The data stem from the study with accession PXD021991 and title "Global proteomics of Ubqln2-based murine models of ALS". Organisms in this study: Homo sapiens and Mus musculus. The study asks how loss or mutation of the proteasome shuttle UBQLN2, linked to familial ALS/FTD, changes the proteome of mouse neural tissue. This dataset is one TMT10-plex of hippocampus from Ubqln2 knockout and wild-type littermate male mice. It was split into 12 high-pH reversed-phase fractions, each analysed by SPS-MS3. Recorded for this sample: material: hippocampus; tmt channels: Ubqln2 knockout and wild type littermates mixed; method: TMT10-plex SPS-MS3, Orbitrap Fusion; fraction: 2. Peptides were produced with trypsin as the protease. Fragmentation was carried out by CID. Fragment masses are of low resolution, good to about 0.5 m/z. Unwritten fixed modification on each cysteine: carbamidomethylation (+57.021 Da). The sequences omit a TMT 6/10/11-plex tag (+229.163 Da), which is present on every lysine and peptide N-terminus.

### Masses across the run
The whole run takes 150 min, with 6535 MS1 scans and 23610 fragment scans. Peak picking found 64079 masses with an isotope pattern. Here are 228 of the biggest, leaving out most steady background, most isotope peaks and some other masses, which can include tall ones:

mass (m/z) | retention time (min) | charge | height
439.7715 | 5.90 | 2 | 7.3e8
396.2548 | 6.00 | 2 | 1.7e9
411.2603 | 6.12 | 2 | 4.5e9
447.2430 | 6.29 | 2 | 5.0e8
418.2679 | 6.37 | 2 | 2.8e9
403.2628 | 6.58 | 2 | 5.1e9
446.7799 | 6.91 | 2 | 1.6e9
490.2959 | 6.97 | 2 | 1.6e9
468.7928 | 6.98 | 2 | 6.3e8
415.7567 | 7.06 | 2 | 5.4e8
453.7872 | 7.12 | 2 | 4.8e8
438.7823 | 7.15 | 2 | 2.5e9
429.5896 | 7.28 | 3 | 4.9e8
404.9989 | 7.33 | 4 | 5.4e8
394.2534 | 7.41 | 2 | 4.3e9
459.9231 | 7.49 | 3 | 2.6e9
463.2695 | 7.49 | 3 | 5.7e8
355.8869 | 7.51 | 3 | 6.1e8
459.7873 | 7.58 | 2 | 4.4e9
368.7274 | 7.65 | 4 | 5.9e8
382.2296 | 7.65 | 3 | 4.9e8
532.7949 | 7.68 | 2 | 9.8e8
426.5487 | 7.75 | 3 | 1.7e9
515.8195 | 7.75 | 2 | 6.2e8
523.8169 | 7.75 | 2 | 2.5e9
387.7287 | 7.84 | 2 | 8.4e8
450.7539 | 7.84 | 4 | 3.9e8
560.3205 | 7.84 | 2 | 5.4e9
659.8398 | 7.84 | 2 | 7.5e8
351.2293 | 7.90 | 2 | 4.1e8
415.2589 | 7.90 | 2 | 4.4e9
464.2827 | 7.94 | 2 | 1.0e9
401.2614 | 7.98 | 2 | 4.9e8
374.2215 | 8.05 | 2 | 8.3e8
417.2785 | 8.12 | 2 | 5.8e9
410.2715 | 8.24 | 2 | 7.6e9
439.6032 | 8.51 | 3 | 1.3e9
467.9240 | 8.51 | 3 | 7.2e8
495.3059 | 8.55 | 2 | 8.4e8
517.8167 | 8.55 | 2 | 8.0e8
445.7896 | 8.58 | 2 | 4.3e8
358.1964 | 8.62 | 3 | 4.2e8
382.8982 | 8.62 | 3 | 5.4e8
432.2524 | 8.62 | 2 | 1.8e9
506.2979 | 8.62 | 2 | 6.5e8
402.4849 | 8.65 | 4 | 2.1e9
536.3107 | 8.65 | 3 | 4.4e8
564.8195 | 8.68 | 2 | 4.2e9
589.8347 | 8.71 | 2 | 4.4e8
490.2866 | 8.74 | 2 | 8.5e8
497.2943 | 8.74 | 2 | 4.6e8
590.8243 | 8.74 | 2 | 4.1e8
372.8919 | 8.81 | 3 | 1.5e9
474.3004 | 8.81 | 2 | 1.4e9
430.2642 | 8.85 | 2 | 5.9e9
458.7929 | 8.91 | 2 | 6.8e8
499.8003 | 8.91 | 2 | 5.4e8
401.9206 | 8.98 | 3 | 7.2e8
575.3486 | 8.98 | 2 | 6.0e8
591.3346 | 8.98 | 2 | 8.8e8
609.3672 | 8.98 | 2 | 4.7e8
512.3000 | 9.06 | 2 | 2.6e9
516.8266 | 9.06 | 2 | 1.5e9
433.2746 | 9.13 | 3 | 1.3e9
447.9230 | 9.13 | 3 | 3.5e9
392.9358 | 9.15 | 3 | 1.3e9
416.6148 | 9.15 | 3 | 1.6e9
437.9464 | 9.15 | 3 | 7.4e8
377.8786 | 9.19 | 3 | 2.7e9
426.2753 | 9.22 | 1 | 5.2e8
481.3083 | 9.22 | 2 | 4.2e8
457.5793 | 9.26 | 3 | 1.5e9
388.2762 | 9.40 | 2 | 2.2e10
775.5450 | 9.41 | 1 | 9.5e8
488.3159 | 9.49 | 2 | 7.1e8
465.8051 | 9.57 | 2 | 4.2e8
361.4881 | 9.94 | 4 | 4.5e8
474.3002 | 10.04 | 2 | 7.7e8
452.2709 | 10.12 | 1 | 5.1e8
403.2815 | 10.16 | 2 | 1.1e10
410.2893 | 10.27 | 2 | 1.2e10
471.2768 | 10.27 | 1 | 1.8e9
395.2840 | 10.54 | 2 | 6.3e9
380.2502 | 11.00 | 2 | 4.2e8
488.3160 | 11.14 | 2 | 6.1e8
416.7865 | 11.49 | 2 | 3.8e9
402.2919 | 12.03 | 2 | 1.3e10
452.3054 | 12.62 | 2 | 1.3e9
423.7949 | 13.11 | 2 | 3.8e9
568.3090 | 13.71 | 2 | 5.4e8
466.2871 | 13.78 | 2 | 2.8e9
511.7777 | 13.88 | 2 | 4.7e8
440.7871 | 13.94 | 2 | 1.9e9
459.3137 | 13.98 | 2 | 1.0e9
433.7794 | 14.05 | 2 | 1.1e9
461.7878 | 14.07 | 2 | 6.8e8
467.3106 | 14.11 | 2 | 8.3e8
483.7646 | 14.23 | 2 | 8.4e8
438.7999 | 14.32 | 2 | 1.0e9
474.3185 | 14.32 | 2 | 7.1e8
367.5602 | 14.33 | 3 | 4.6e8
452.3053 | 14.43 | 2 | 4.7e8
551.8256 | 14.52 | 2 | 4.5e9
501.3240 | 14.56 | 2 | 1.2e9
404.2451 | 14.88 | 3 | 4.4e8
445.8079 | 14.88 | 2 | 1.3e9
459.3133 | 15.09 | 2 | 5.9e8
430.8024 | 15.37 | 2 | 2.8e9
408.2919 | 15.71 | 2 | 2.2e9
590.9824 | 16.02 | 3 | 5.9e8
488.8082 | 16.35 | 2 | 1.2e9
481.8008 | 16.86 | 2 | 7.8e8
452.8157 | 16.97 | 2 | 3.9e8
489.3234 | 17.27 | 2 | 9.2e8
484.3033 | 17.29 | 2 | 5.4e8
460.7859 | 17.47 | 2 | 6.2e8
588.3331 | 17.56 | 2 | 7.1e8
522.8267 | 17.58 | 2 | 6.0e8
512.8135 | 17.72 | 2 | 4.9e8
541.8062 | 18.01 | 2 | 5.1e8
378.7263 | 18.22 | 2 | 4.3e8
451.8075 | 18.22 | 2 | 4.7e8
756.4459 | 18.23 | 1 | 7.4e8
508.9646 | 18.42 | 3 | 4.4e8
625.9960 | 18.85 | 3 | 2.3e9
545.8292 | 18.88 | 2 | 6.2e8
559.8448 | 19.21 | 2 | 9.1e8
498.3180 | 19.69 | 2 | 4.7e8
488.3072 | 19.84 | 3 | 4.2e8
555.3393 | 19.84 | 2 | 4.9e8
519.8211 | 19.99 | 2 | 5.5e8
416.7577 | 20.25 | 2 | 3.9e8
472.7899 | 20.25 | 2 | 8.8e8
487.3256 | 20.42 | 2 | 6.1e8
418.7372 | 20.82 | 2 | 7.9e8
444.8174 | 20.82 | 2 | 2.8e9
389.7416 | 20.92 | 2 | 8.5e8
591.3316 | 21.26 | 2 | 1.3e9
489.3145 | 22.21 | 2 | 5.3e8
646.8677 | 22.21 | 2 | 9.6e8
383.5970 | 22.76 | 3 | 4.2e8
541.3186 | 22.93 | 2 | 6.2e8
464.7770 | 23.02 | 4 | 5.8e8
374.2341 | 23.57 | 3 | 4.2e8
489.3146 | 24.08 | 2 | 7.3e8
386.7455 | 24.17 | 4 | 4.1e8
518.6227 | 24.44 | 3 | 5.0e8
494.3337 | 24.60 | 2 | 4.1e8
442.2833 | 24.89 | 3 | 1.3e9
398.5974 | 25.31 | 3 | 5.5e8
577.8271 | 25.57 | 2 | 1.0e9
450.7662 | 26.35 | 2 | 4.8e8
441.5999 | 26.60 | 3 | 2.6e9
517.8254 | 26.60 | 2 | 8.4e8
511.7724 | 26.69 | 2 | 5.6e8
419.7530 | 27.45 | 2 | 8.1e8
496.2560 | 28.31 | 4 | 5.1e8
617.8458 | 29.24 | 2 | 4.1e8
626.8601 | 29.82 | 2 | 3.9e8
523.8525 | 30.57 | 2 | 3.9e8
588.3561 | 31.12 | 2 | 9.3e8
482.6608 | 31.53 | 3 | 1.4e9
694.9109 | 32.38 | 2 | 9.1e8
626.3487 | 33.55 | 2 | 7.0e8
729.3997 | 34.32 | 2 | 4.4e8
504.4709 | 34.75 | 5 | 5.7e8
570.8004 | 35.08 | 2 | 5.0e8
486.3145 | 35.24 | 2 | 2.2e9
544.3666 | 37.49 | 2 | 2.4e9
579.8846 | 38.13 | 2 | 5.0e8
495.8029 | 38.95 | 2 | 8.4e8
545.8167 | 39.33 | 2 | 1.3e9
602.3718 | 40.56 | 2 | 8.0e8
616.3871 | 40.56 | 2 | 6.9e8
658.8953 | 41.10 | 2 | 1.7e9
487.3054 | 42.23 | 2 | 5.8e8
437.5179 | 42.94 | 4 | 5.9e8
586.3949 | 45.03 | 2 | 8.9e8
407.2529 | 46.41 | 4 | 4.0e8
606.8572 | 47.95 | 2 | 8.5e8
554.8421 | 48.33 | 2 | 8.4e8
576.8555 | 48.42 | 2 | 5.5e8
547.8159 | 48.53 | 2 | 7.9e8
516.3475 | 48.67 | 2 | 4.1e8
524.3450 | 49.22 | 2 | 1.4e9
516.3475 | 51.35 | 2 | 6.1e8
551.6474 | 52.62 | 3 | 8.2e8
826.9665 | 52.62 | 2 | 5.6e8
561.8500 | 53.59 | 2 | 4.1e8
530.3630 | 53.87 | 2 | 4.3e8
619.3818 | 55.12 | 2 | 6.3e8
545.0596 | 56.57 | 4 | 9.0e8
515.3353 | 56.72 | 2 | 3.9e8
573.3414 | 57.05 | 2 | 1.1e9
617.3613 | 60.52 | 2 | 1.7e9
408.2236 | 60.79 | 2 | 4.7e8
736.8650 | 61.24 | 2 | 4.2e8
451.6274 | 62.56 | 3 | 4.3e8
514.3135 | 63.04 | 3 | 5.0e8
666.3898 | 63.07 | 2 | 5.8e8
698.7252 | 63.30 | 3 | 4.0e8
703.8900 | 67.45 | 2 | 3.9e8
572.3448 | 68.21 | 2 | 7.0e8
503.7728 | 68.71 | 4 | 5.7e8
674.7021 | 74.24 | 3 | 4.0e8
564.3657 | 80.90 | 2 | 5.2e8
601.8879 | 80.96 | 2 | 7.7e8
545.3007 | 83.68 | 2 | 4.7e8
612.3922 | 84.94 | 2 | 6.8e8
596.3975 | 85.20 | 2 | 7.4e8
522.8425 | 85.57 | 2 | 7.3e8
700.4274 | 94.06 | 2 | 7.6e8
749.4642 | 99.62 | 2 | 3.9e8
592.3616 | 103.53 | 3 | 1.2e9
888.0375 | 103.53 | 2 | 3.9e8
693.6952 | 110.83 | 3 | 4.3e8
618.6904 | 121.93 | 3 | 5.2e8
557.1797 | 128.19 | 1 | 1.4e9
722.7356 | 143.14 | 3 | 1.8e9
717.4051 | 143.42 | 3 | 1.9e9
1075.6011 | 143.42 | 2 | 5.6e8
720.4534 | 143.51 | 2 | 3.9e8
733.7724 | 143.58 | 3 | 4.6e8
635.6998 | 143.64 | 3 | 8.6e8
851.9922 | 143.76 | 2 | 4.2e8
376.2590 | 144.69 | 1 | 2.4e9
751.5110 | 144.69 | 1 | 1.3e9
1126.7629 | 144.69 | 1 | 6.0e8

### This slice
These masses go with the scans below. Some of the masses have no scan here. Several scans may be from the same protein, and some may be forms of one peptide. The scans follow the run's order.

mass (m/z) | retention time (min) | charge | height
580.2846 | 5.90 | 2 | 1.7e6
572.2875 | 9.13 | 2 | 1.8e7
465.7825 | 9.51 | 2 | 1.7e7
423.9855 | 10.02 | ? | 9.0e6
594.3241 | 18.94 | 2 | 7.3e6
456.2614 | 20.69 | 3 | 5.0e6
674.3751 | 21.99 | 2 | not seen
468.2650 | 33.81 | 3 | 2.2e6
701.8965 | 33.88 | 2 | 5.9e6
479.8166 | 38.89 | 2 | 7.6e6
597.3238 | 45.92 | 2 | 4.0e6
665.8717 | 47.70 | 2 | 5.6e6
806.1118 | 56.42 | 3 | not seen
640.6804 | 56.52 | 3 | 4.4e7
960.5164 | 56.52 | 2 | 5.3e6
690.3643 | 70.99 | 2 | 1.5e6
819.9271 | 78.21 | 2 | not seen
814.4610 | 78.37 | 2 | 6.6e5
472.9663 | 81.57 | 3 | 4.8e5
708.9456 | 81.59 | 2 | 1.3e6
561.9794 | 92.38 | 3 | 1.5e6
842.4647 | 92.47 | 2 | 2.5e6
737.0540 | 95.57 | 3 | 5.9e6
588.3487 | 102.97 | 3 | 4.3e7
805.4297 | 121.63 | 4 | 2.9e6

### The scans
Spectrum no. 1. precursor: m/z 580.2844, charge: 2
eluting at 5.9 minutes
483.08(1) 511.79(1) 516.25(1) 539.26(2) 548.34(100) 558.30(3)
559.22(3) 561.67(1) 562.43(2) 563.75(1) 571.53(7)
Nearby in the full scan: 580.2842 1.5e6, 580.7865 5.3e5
Marked peaks:
- precursor-H2O++, 571.53
Putative peptide: SM[+15.9949]PSSSYR
Confidence in the match: 0.90
Runners-up: n/a
From: Ubiquitin-like protein 7 (Ubl7, Q91W67)

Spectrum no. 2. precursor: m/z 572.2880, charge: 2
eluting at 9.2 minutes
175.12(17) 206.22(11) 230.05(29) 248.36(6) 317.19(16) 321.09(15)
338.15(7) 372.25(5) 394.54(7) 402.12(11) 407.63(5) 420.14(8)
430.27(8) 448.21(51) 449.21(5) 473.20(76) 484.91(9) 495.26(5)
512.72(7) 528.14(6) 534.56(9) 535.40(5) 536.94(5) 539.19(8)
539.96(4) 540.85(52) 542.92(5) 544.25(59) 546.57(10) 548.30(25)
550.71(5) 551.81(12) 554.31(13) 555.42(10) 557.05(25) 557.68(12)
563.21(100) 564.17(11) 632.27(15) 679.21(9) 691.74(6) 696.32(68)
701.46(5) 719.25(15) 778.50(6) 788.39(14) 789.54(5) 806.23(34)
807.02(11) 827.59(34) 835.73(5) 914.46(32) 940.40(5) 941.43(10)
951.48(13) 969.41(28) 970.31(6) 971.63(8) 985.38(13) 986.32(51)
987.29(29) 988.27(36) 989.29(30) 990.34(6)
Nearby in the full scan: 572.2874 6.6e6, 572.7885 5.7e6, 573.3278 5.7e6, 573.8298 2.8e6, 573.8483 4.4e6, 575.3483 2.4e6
Marked peaks:
- precursor-H2O++, 563.21
- y_6, 696.32
- b_2, 448.21
- b_6, 806.23
- b_7, 969.41
- y_1, 175.12
- b_1, 317.19
- b_4, 632.27
- y_2-NH3, 321.09
- b_5, 719.25
- b_6-H2O, 788.39
- b_7-H2O, 951.48
- a_7, 941.43
- a_2, 420.14
- b_2-H2O, 430.27
- y_2, 338.15
- b_7 M+1, 970.31
- b_5-H2O, 701.46
- b_6-H2O M+1, 789.54
- b_2 M+1, 449.21
- y_4-NH3, 495.26
Putative peptide: SMPSSSYR
Confidence in the match: 0.99
Runners-up: n/a
From: Ubiquitin-like protein 7 (Ubl7, Q91W67)

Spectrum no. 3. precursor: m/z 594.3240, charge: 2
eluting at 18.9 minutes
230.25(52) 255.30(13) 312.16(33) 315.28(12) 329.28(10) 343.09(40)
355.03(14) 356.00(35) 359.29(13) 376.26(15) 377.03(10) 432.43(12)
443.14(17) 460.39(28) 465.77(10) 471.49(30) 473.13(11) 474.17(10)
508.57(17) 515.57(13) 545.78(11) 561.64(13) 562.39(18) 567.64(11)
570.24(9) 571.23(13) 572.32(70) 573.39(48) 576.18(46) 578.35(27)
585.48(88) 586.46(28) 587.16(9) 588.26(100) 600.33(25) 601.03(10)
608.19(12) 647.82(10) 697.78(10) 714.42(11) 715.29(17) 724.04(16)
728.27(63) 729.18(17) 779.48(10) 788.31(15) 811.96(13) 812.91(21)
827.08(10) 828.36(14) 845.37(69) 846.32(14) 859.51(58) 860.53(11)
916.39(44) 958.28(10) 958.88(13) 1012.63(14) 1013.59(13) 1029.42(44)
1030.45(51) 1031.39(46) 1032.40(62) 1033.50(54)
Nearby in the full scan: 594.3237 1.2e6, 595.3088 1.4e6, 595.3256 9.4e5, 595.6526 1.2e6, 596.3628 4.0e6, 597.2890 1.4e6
Marked peaks:
- y_5, 588.26
- precursor-H2O++, 585.48
- a_3, 572.32
- y_7, 845.37
- b_4, 728.27
- b_5, 859.51
- b_6, 916.39
- b_1, 343.09
- b_2, 471.49
- y_4, 460.39
- b_3, 600.33
- b_4 M+1, 729.18
- y_4-NH3 or a_2, 443.14
- y_7 M+1, 846.32
- y_7-NH3, 828.36
- y_5-NH3, 571.23
- y_6++, 359.29
- a_1, 315.28
- b_5 M+1, 860.53
- y_3, 329.28
Putative peptide: LQEQMGPR
Confidence in the match: 0.99
Runners-up: n/a
From: Frmpd3 (Frmpd3, A0A3G0YW97)

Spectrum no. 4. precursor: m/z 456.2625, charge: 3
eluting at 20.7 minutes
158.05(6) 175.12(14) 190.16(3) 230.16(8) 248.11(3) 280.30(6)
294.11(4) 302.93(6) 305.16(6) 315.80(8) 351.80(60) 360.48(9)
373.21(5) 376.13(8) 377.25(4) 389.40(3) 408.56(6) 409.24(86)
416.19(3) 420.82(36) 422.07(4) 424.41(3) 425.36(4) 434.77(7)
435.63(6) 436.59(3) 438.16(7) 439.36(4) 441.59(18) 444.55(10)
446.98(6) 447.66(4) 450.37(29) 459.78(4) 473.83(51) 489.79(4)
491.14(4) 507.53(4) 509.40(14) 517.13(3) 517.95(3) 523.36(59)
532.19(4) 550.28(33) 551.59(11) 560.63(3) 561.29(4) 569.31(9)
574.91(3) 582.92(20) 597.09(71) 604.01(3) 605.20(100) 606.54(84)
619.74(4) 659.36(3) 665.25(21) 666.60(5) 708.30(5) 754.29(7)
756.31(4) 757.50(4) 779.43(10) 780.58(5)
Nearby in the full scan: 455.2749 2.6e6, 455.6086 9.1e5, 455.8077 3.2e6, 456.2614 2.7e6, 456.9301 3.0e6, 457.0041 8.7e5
Marked peaks:
- b_3++, 409.24
- b_6++, 597.09
- b_2++, 351.80
- b_5++, 523.36
- b_4++, 473.83
- y_4, 550.28
- precursor-H2O+++, 450.37
- y_5, 665.25
- y_1, 175.12
Putative peptide: KDDEVFR
Confidence in the match: 0.99
Runners-up: n/a
From: Glutamate receptor ionotropic, delta-2 (Grid2, Q61625)

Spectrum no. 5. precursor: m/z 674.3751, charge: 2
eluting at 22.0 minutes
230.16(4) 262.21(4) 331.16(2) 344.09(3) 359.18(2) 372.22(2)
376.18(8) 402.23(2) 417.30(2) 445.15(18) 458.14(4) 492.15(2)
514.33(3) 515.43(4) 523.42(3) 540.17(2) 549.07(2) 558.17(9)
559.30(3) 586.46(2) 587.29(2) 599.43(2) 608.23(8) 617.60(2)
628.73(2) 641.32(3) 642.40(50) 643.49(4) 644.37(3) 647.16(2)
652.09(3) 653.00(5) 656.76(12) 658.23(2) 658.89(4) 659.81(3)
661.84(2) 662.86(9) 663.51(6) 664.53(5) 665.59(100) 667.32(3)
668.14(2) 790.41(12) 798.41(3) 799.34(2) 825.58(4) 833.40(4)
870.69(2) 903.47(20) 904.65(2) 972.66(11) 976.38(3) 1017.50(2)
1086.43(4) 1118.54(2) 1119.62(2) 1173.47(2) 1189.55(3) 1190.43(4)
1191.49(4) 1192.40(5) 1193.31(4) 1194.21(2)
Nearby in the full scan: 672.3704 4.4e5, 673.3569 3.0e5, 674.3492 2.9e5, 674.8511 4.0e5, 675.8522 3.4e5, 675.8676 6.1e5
Marked peaks:
- precursor-H2O++, 665.59
- y_6-NH3, 642.40
- b_7, 903.47
- y_4, 445.15
- y_6-NH3 M+1, 643.49
- y_8, 833.40
- b_3, 515.43
- y_6-H2O, 641.32
- b_7 M+1, 904.65
- b_10, 1173.47
- b_2, 402.23
- b_1, 331.16
Putative peptide: TALSSVDAAQR
Confidence in the match: 0.90
Runners-up: n/a
From: DNA-directed RNA polymerase I subunit RPA1 (Polr1a, O35134)

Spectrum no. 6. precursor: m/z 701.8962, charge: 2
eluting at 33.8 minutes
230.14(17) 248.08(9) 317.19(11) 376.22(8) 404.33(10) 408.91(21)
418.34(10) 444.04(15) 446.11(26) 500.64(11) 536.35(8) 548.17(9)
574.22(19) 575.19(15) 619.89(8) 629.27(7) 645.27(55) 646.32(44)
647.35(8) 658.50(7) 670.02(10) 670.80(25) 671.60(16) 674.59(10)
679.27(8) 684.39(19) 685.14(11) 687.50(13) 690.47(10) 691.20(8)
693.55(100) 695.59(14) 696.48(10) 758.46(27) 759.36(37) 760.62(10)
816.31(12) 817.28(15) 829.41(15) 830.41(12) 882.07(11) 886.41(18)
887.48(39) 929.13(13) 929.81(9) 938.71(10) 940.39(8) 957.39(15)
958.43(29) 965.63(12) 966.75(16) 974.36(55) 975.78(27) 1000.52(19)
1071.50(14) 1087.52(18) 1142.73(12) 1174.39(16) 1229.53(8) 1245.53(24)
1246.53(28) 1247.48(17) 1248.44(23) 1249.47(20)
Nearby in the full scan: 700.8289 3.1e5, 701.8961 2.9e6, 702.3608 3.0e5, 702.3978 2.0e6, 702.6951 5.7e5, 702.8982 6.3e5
Marked peaks:
- y_7 or b_4, 645.27
- y_8 or b_5, 758.46
- b_2, 446.11
- b_3, 574.22
- b_7, 886.41
- y_9, 829.41
- y_10, 957.39
- b_1, 317.19
Putative peptide: SEQAIGAIAASR
Confidence in the match: 0.99
Runners-up: n/a
From: Plexin-C1 (Plxnc1, Q9QZC2)

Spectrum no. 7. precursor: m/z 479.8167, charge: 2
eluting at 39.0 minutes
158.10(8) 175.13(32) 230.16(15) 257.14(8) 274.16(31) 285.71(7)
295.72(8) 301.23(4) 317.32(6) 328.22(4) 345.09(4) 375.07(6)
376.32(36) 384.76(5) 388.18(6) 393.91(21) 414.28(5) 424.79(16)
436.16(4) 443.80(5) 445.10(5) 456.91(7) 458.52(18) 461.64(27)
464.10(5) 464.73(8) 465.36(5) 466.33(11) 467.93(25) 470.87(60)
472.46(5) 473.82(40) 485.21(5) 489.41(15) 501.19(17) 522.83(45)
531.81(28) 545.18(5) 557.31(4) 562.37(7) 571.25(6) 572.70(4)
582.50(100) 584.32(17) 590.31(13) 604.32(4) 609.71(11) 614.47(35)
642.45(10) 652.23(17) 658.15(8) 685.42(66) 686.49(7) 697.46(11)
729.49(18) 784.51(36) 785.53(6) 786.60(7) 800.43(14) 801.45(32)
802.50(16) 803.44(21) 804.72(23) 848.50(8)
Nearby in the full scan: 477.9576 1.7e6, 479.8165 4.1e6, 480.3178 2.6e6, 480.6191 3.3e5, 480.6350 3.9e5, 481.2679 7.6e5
Marked peaks:
- b_5, 685.42
- precursor-H2O++, 470.87
- b_6, 784.51
- b_4, 614.47
- y_1, 175.13
- y_2, 274.16
- b_3, 501.19
- y_6, 642.45
- y_2-NH3, 257.14
- y_1-NH3, 158.10
- b_5 M+1, 686.49
- b_1, 317.32
- b_6 M+1, 785.53
- b_2, 388.18
- y_3, 345.09
- y_3-NH3, 328.22
Putative peptide: SALLAVR
Confidence in the match: 0.90
Runners-up: n/a
From: Metal transporter CNNM3 (Cnnm3, Q32NY4) (or a close relative)

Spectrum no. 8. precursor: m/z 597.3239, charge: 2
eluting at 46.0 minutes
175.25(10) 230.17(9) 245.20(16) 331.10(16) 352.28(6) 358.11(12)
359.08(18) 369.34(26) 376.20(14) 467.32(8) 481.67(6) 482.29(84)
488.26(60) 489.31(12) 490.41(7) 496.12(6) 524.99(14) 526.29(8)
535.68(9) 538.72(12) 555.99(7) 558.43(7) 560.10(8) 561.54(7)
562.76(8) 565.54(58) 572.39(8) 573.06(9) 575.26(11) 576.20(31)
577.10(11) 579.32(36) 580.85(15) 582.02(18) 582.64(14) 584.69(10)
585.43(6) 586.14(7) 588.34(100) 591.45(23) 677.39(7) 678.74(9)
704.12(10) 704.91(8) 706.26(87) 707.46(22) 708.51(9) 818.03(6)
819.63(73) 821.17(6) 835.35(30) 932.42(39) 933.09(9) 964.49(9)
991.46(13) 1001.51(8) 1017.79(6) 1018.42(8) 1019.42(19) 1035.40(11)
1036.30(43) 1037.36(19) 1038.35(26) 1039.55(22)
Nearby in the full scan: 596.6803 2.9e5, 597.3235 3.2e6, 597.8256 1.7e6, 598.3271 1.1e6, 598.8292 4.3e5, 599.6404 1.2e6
Marked peaks:
- precursor-H2O++, 588.34
- b_4, 706.26
- y_4, 488.26
- b_6, 932.42
- y_7, 835.35
- b_7, 1019.42
- b_1, 359.08
- a_1, 331.10
- a_7, 991.46
- y_4 M+1, 489.31
- y_3-NH3, 358.11
- b_7-H2O, 1001.51
Putative peptide: EMSEILSR
Confidence in the match: 0.99
Runners-up: n/a
From: a variant or close relative of Unconventional myosin-VI (Myo6, Q64331)

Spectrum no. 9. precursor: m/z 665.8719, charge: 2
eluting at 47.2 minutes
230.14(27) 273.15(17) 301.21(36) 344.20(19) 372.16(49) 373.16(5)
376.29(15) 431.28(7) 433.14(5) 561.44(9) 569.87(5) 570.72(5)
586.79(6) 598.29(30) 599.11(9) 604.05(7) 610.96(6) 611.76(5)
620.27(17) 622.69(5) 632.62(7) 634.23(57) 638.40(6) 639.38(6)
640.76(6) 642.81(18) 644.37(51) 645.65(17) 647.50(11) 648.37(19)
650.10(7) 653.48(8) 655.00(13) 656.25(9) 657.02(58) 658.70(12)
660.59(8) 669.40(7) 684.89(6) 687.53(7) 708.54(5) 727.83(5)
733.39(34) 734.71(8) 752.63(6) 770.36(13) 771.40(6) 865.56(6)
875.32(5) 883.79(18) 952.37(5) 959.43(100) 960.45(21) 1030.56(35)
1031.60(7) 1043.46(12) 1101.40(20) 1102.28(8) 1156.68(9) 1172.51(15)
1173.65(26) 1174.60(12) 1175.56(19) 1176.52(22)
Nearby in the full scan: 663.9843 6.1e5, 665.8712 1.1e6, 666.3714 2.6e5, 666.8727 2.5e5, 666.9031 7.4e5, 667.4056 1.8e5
Marked peaks:
- y_8, 959.43
- precursor-H2O++, 657.02
- b_2, 372.16
- b_1, 301.21
- y_9, 1030.56
- y_6, 733.39
- b_4, 598.29
- y_8 M+1, 960.45
- a_2, 344.20
- a_1, 273.15
- b_6, 770.36
- b_8, 1043.46
- b_4 M+1, 599.11
- y_4, 561.44
- b_9, 1156.68
- b_5, 669.40
- y_9 M+1, 1031.60
- y_3-NH3, 431.28
- b_6 M+1, 771.40
- b_7-H2O, 865.56
- b_2 M+1, 373.16
Putative peptide: AAPEATLCLR
Confidence in the match: 0.99
Runners-up: n/a
From: Metal transporter CNNM3 (Cnnm3, Q32NY4)

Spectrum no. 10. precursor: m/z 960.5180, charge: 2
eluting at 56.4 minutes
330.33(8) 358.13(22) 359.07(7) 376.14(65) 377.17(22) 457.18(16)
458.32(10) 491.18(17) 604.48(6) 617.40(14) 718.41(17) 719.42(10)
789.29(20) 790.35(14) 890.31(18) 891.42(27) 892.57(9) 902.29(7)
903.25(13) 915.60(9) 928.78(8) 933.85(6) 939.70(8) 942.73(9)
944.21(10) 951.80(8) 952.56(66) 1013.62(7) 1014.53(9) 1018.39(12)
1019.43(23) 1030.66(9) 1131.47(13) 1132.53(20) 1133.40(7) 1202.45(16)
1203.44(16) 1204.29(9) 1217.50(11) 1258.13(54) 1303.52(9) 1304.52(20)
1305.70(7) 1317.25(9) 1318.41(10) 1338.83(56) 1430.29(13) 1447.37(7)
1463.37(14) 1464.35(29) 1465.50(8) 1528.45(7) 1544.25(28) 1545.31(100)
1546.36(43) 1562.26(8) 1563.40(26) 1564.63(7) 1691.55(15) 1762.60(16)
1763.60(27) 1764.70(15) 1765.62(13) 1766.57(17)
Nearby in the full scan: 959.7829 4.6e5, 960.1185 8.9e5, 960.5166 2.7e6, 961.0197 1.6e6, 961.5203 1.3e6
Marked peaks:
- y_1, 376.14
- b_1, 358.13
- y_1 M+1, 377.17
- y_5, 789.29
- b_6, 890.31
- y_2, 491.18
- y_4, 718.41
- b_2, 457.18
- b_9, 1202.45
- b_8, 1131.47
- b_7, 1018.39
- y_4 M+1, 719.42
- y_10, 1303.52
- a_1, 330.33
- y_7-NH3, 1013.62
- y_3, 604.48
Putative peptide: QVCSGEQLANLDK
Confidence in the match: 0.99
Runners-up: n/a
From: Exocyst complex component 5 (Exoc5, Q3TPX4)

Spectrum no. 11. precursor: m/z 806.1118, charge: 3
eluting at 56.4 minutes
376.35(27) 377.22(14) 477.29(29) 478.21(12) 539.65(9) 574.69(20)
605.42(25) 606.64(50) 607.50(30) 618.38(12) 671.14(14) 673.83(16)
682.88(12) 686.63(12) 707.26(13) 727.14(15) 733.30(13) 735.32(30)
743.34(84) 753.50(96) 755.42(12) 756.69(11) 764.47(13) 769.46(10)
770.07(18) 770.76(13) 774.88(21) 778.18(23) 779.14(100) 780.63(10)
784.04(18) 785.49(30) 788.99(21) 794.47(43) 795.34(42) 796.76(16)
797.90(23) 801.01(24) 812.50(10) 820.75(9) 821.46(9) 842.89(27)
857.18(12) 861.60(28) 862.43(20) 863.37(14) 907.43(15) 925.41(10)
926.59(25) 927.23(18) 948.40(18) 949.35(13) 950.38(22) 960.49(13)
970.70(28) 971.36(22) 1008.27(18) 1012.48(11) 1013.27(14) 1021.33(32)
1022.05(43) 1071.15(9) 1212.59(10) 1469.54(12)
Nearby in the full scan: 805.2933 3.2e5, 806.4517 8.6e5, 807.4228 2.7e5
Marked peaks:
- b_10++, 606.64
- b_18++, 1021.33
- b_12++, 735.32
- y_2, 477.29
- b_17++, 970.70
- y_6, 861.60
- y_1, 376.35
- y_3, 605.42
- y_6 M+1, 862.43
- b_11++, 671.14
- y_2 M+1, 478.21
Putative peptide: AAAQLLQSQ[+0.9840]AQQSGAQQTK
Confidence in the match: 0.50
Runners-up: AAAQLLQ[+0.9840]SQAQQSGAQQTK, 0.30; AAAQLLQSQAQ[+0.9840]QSGAQQTK, 0.05; AAAQ[+0.9840]LLQSQAQQSGAQQTK, 0.05
From: Septin-11 (Septin11, Q8C1B7)

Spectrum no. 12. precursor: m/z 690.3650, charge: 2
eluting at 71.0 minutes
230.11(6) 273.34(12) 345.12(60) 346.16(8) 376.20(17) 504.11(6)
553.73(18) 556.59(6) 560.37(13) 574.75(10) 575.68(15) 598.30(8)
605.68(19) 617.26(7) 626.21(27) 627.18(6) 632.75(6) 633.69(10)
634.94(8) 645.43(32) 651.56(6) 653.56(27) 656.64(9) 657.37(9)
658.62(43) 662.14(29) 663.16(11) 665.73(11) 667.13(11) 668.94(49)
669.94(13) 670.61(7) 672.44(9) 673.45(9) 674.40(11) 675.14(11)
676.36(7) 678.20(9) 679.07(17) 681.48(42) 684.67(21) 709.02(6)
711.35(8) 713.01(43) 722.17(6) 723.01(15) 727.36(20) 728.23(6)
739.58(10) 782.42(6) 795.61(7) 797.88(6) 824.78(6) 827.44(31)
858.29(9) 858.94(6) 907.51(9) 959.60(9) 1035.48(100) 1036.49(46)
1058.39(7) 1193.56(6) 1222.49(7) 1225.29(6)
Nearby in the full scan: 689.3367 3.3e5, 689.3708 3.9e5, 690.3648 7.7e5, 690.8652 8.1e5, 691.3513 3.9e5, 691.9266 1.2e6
Marked peaks:
- y_9, 1035.48
- b_1, 345.12
- y_9 M+1, 1036.49
- precursor-H2O++, 681.48
- b_5, 727.36
- b_7, 959.60
- b_6, 858.29
- b_4, 598.30
- b_8, 1058.39
- y_6, 782.42
- b_5 M+1, 728.23
Putative peptide: DPGVEMTVFR
Confidence in the match: 0.95
Runners-up: n/a
From: Pecanex-like protein 3 (Pcnx3, Q8VI59)

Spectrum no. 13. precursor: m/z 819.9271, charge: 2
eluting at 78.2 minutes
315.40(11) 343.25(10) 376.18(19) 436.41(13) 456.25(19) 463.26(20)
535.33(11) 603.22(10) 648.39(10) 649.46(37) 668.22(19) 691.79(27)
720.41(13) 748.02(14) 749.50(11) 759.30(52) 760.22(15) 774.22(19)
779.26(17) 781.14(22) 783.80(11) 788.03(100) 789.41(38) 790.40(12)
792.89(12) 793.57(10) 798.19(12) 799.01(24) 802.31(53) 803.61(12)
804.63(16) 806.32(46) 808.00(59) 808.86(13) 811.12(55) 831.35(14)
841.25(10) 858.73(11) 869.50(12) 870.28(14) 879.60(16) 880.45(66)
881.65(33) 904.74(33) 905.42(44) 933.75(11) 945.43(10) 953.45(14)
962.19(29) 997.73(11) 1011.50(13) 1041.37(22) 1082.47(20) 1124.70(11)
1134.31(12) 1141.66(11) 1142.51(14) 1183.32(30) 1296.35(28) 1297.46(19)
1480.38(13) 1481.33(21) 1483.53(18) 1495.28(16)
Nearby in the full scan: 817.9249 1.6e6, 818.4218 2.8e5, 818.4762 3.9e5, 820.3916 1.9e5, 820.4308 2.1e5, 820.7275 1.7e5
Marked peaks:
- y_7, 880.45
- precursor-H2O++, 811.12
- b_5, 759.30
- y_10, 1183.32
- y_11, 1296.35
- y_6, 781.14
- y_9, 1082.47
- y_11 M+1, 1297.46
- b_2, 456.25
- b_5 M+1, 760.22
- b_1, 343.25
Putative peptide: ILTSDVFQGCNR
Confidence in the match: 0.90
Runners-up: n/a
From: von Willebrand factor (Vwf, Q8CIZ8)

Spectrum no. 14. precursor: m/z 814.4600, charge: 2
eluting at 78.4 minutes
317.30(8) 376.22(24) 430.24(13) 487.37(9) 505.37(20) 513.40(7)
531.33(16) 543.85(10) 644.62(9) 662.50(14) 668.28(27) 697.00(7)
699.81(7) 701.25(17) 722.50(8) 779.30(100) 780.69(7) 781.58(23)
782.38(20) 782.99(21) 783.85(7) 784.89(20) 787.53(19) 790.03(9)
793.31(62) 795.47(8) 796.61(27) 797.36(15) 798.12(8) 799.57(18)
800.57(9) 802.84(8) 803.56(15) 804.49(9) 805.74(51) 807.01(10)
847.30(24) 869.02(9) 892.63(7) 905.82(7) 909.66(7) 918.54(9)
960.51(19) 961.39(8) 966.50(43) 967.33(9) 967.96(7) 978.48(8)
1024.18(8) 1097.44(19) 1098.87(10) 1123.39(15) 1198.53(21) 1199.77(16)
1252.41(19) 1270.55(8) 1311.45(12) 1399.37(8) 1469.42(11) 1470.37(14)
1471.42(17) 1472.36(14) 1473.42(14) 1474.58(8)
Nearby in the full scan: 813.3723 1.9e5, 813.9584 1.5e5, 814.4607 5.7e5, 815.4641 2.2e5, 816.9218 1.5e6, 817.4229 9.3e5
Marked peaks:
- precursor-H2O++, 805.74
- y_6, 966.50
- y_3, 668.28
- y_1, 376.22
- b_6, 847.30
- y_4, 781.58
- y_8, 1198.53
- y_2, 505.37
- b_7, 960.51
- y_7, 1097.44
- b_9, 1252.41
- b_5-H2O, 701.25
- b_3, 531.33
- b_8, 1123.39
- b_4, 662.50
- b_2, 430.24
- y_9, 1311.45
- y_6 M+1, 967.33
- b_1, 317.30
- b_7 M+1, 961.39
- b_3-H2O, 513.40
- y_5-NH3, 892.63
- y_5, 909.66
Putative peptide: SLTMGQLYEK
Confidence in the match: 0.99
Runners-up: n/a
From: Gamma-aminobutyric acid receptor-associated protein-like 2 (Gabarapl2, P60521)

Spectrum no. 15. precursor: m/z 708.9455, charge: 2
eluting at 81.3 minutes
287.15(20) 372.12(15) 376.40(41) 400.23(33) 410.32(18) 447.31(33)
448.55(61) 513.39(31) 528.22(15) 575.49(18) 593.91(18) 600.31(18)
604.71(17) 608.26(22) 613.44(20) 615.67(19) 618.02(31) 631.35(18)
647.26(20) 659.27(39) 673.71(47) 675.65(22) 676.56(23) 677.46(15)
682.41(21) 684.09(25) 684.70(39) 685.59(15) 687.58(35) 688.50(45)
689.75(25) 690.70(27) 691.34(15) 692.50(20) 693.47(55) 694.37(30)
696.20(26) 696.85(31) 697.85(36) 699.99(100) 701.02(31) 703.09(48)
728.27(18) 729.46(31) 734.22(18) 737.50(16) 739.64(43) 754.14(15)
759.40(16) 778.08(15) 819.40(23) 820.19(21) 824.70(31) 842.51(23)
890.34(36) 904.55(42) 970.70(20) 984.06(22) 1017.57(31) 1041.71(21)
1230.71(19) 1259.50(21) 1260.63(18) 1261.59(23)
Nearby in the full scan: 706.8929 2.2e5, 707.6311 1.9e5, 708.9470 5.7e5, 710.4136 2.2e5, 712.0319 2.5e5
Marked peaks:
- precursor-H2O++, 699.99
- y_4, 688.50
- y_6, 904.55
- y_1, 376.40
- y_2, 447.31
- b_2, 400.23
- y_7, 1017.57
- b_3, 513.39
- b_5, 729.46
- b_6, 842.51
- b_8, 1041.71
- b_1, 287.15
- b_7, 970.70
- b_4, 600.31
- y_3, 575.49
Putative peptide: GIISELQAK
Confidence in the match: 0.99
Runners-up: n/a
From: Folliculin (Flcn, Q8QZS3)

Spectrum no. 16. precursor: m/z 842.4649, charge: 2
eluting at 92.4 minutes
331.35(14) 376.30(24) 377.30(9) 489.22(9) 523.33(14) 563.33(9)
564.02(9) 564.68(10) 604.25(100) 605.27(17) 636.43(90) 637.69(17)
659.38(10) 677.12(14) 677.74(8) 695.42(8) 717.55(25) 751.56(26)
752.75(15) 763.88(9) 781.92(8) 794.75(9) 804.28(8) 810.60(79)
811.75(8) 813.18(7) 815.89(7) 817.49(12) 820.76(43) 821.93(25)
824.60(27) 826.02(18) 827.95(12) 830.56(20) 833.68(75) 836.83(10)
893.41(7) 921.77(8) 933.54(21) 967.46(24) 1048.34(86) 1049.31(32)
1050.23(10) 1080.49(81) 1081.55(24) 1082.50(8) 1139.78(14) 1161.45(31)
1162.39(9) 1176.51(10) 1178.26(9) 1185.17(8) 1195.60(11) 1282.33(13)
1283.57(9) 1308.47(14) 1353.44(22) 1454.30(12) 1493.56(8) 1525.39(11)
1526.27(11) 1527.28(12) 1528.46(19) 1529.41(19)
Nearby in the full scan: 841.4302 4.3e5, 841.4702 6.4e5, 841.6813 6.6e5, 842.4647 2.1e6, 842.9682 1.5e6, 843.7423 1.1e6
Marked peaks:
- b_4, 604.25
- y_3, 636.43
- b_8, 1048.34
- y_7, 1080.49
- precursor-H2O++, 833.68
- b_8 M+1, 1049.31
- b_9, 1161.45
- y_4, 751.56
- y_7 M+1, 1081.55
- y_1, 376.30
- y_6, 967.46
- y_10, 1353.44
- b_7, 933.54
- b_4 M+1, 605.27
- y_4 M+1, 752.75
- y_2, 523.33
- b_10, 1308.47
- b_1, 331.35
- y_8, 1195.60
- y_1 M+1, 377.30
- b_9 M+1, 1162.39
- b_3, 489.22
- y_10++, 677.74
- b_6, 804.28
Putative peptide: TASDLSEDLFK
Confidence in the match: 0.99
Runners-up: n/a
From: RNA polymerase-associated protein RTF1 homolog (Rtf1, A2AQ19)

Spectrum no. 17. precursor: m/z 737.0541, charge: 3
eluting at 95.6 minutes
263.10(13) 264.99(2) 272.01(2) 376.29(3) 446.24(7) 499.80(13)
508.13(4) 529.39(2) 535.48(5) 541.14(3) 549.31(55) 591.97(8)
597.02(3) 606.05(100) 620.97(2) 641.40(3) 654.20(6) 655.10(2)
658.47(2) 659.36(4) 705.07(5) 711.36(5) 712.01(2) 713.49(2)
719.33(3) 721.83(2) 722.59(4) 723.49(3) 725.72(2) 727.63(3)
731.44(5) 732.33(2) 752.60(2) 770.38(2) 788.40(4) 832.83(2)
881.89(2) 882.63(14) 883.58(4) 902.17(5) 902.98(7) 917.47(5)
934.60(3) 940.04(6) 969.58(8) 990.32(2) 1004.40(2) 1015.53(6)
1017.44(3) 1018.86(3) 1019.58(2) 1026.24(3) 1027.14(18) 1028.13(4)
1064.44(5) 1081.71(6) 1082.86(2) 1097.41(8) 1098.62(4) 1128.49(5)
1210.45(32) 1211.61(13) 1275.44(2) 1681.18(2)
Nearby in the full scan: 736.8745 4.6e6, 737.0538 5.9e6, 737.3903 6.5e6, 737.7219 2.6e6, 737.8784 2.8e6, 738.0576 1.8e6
Marked peaks:
- y_14++ or b_13-H2O++, 882.63
- b_14++, 969.58
- b_2, 446.24
- y_15++, 940.04
- y_8, 1081.71
- b_7, 1015.53
- y_11++, 711.36
- b_8, 1128.49
- y_7-NH3, 917.47
- b_4, 659.36
- b_5, 788.40
- y_7, 934.60
- y_8++, 541.14
- y_2, 272.01
- y_4, 529.39
- y_8 M+1, 1082.86
Putative peptide: TDVNENLIFFEETRPR
Confidence in the match: 0.99
Runners-up: n/a
From: Frmpd3 (Frmpd3, A0A3G0YW97)

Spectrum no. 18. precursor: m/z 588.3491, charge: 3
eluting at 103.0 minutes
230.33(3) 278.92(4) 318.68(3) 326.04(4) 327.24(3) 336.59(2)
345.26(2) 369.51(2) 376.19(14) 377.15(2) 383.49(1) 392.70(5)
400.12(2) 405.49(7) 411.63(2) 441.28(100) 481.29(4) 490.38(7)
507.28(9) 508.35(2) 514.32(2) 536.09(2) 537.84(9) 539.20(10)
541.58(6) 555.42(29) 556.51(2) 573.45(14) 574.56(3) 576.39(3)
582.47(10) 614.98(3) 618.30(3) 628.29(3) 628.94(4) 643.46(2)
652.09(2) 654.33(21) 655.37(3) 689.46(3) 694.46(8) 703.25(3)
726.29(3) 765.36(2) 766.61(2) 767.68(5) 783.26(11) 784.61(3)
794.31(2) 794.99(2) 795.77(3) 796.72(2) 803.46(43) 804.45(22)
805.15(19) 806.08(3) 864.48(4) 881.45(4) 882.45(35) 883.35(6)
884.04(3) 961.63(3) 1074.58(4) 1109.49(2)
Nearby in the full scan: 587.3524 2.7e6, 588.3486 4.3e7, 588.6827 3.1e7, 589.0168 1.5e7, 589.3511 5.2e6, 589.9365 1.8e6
Marked peaks:
- b_6++, 441.28
- y_5, 882.45
- b_8++, 555.42
- y_3, 654.33
- y_1, 376.19
- y_4, 783.26
- precursor-H2O+++, 582.47
- b_3-NH3, 539.20
- y_2, 507.28
- b_10++, 694.46
- y_5 M+1, 883.35
- b_6, 881.45
- b_9++, 628.94
- y_3 M+1, 655.37
- y_2 M+1, 508.35
- y_1 M+1, 377.15
Putative peptide: GLRPLDVEFMK
Confidence in the match: 0.99
Runners-up: n/a
From: Septin-4 (Septin4, P28661)

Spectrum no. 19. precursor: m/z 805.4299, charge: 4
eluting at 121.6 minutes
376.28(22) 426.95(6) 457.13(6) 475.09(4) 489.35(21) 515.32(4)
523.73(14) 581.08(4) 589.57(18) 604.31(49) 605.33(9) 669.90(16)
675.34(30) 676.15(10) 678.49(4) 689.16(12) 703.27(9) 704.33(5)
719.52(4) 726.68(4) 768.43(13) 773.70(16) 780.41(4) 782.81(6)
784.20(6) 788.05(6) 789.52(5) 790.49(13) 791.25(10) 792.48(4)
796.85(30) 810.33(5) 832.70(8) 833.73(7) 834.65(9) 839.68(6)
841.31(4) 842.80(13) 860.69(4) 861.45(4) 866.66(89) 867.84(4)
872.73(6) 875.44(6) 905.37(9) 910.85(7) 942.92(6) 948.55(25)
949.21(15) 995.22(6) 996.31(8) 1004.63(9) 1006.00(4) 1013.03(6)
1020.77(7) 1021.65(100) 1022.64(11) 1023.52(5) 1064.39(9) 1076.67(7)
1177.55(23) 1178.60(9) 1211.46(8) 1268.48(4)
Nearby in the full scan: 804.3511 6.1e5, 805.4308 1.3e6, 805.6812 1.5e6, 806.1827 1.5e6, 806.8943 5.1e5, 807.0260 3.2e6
Marked peaks:
- b_15++, 1021.65
- y_11-H2O++ or y_19-H2O+++, 866.66
- y_3, 604.31
- y_8, 1177.55
- y_1, 376.28
- y_2, 489.35
- y_8++, 589.57
- b_13-H2O++, 790.49
- b_14++, 842.80
- y_8 M+1, 1178.60
- y_4, 703.27
- y_3 M+1, 605.33
- b_8, 1064.39
- y_14++, 1004.63
- b_9, 1211.46
- y_11++, 875.44
- y_4 M+1, 704.33
- b_10, 1268.48
- b_11++, 678.49
Putative peptide: TQGSSTSWFGSNQSKPEFTVDLK
Confidence in the match: 0.99
Runners-up: n/a
From: Rho GTPase-activating protein 12 (Arhgap12, Q8C0D4)

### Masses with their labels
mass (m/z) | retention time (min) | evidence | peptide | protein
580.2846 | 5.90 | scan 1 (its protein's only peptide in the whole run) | SM[+15.9949]PSSSYR | Ubl7 (rests on one peptide)
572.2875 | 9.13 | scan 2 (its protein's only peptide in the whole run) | SMPSSSYR | Ubl7 (rests on one peptide)
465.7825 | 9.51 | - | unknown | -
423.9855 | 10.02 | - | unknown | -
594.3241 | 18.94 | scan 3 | LQEQMGPR | Frmpd3
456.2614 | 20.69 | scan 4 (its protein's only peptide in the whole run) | KDDEVFR | Grid2 (rests on one peptide)
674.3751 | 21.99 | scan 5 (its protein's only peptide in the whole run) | TALSSVDAAQR | Polr1a (rests on one peptide)
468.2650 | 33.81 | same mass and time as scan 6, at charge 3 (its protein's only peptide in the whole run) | SEQAIGAIAASR | Plxnc1 (rests on one peptide)
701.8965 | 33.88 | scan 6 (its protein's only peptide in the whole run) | SEQAIGAIAASR | Plxnc1 (rests on one peptide)
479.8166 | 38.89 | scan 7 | SALLAVR | Cnnm3 (or a close relative)
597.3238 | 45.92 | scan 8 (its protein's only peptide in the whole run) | EMSEILSR | a variant or close relative of Myo6 (rests on one peptide)
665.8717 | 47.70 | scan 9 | AAPEATLCLR | Cnnm3
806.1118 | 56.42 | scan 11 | AAAQLLQSQ[+0.9840]AQQSGAQQTK (site uncertain) | Septin11
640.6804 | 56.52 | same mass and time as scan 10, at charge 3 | QVCSGEQLANLDK | Exoc5
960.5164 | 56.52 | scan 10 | QVCSGEQLANLDK | Exoc5
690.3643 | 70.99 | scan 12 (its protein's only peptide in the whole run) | DPGVEMTVFR | Pcnx3 (rests on one peptide)
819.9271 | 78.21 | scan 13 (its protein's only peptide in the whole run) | ILTSDVFQGCNR | Vwf (rests on one peptide)
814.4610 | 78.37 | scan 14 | SLTMGQLYEK | Gabarapl2
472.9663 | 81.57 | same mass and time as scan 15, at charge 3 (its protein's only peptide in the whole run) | GIISELQAK | Flcn (rests on one peptide)
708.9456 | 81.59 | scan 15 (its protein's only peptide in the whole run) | GIISELQAK | Flcn (rests on one peptide)
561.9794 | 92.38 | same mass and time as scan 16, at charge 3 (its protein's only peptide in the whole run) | TASDLSEDLFK | Rtf1 (rests on one peptide)
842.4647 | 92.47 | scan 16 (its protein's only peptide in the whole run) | TASDLSEDLFK | Rtf1 (rests on one peptide)
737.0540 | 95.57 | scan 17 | TDVNENLIFFEETRPR | Frmpd3
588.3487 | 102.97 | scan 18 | GLRPLDVEFMK | Septin4
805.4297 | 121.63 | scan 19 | TQGSSTSWFGSNQSKPEFTVDLK | Arhgap12

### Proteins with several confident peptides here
- Scans 3 and 17: 2 peptides of Frmpd3 (Frmpd3, A0A3G0YW97). These scans cover residues 547-562 and 622-629 of its 1777 residues.
- Scans 7 and 9: 2 peptides of Metal transporter CNNM3 (Cnnm3, Q32NY4). These scans cover residues 56-65 and 120-126 of its 713 residues. 1 of the peptides could also come from a close relative.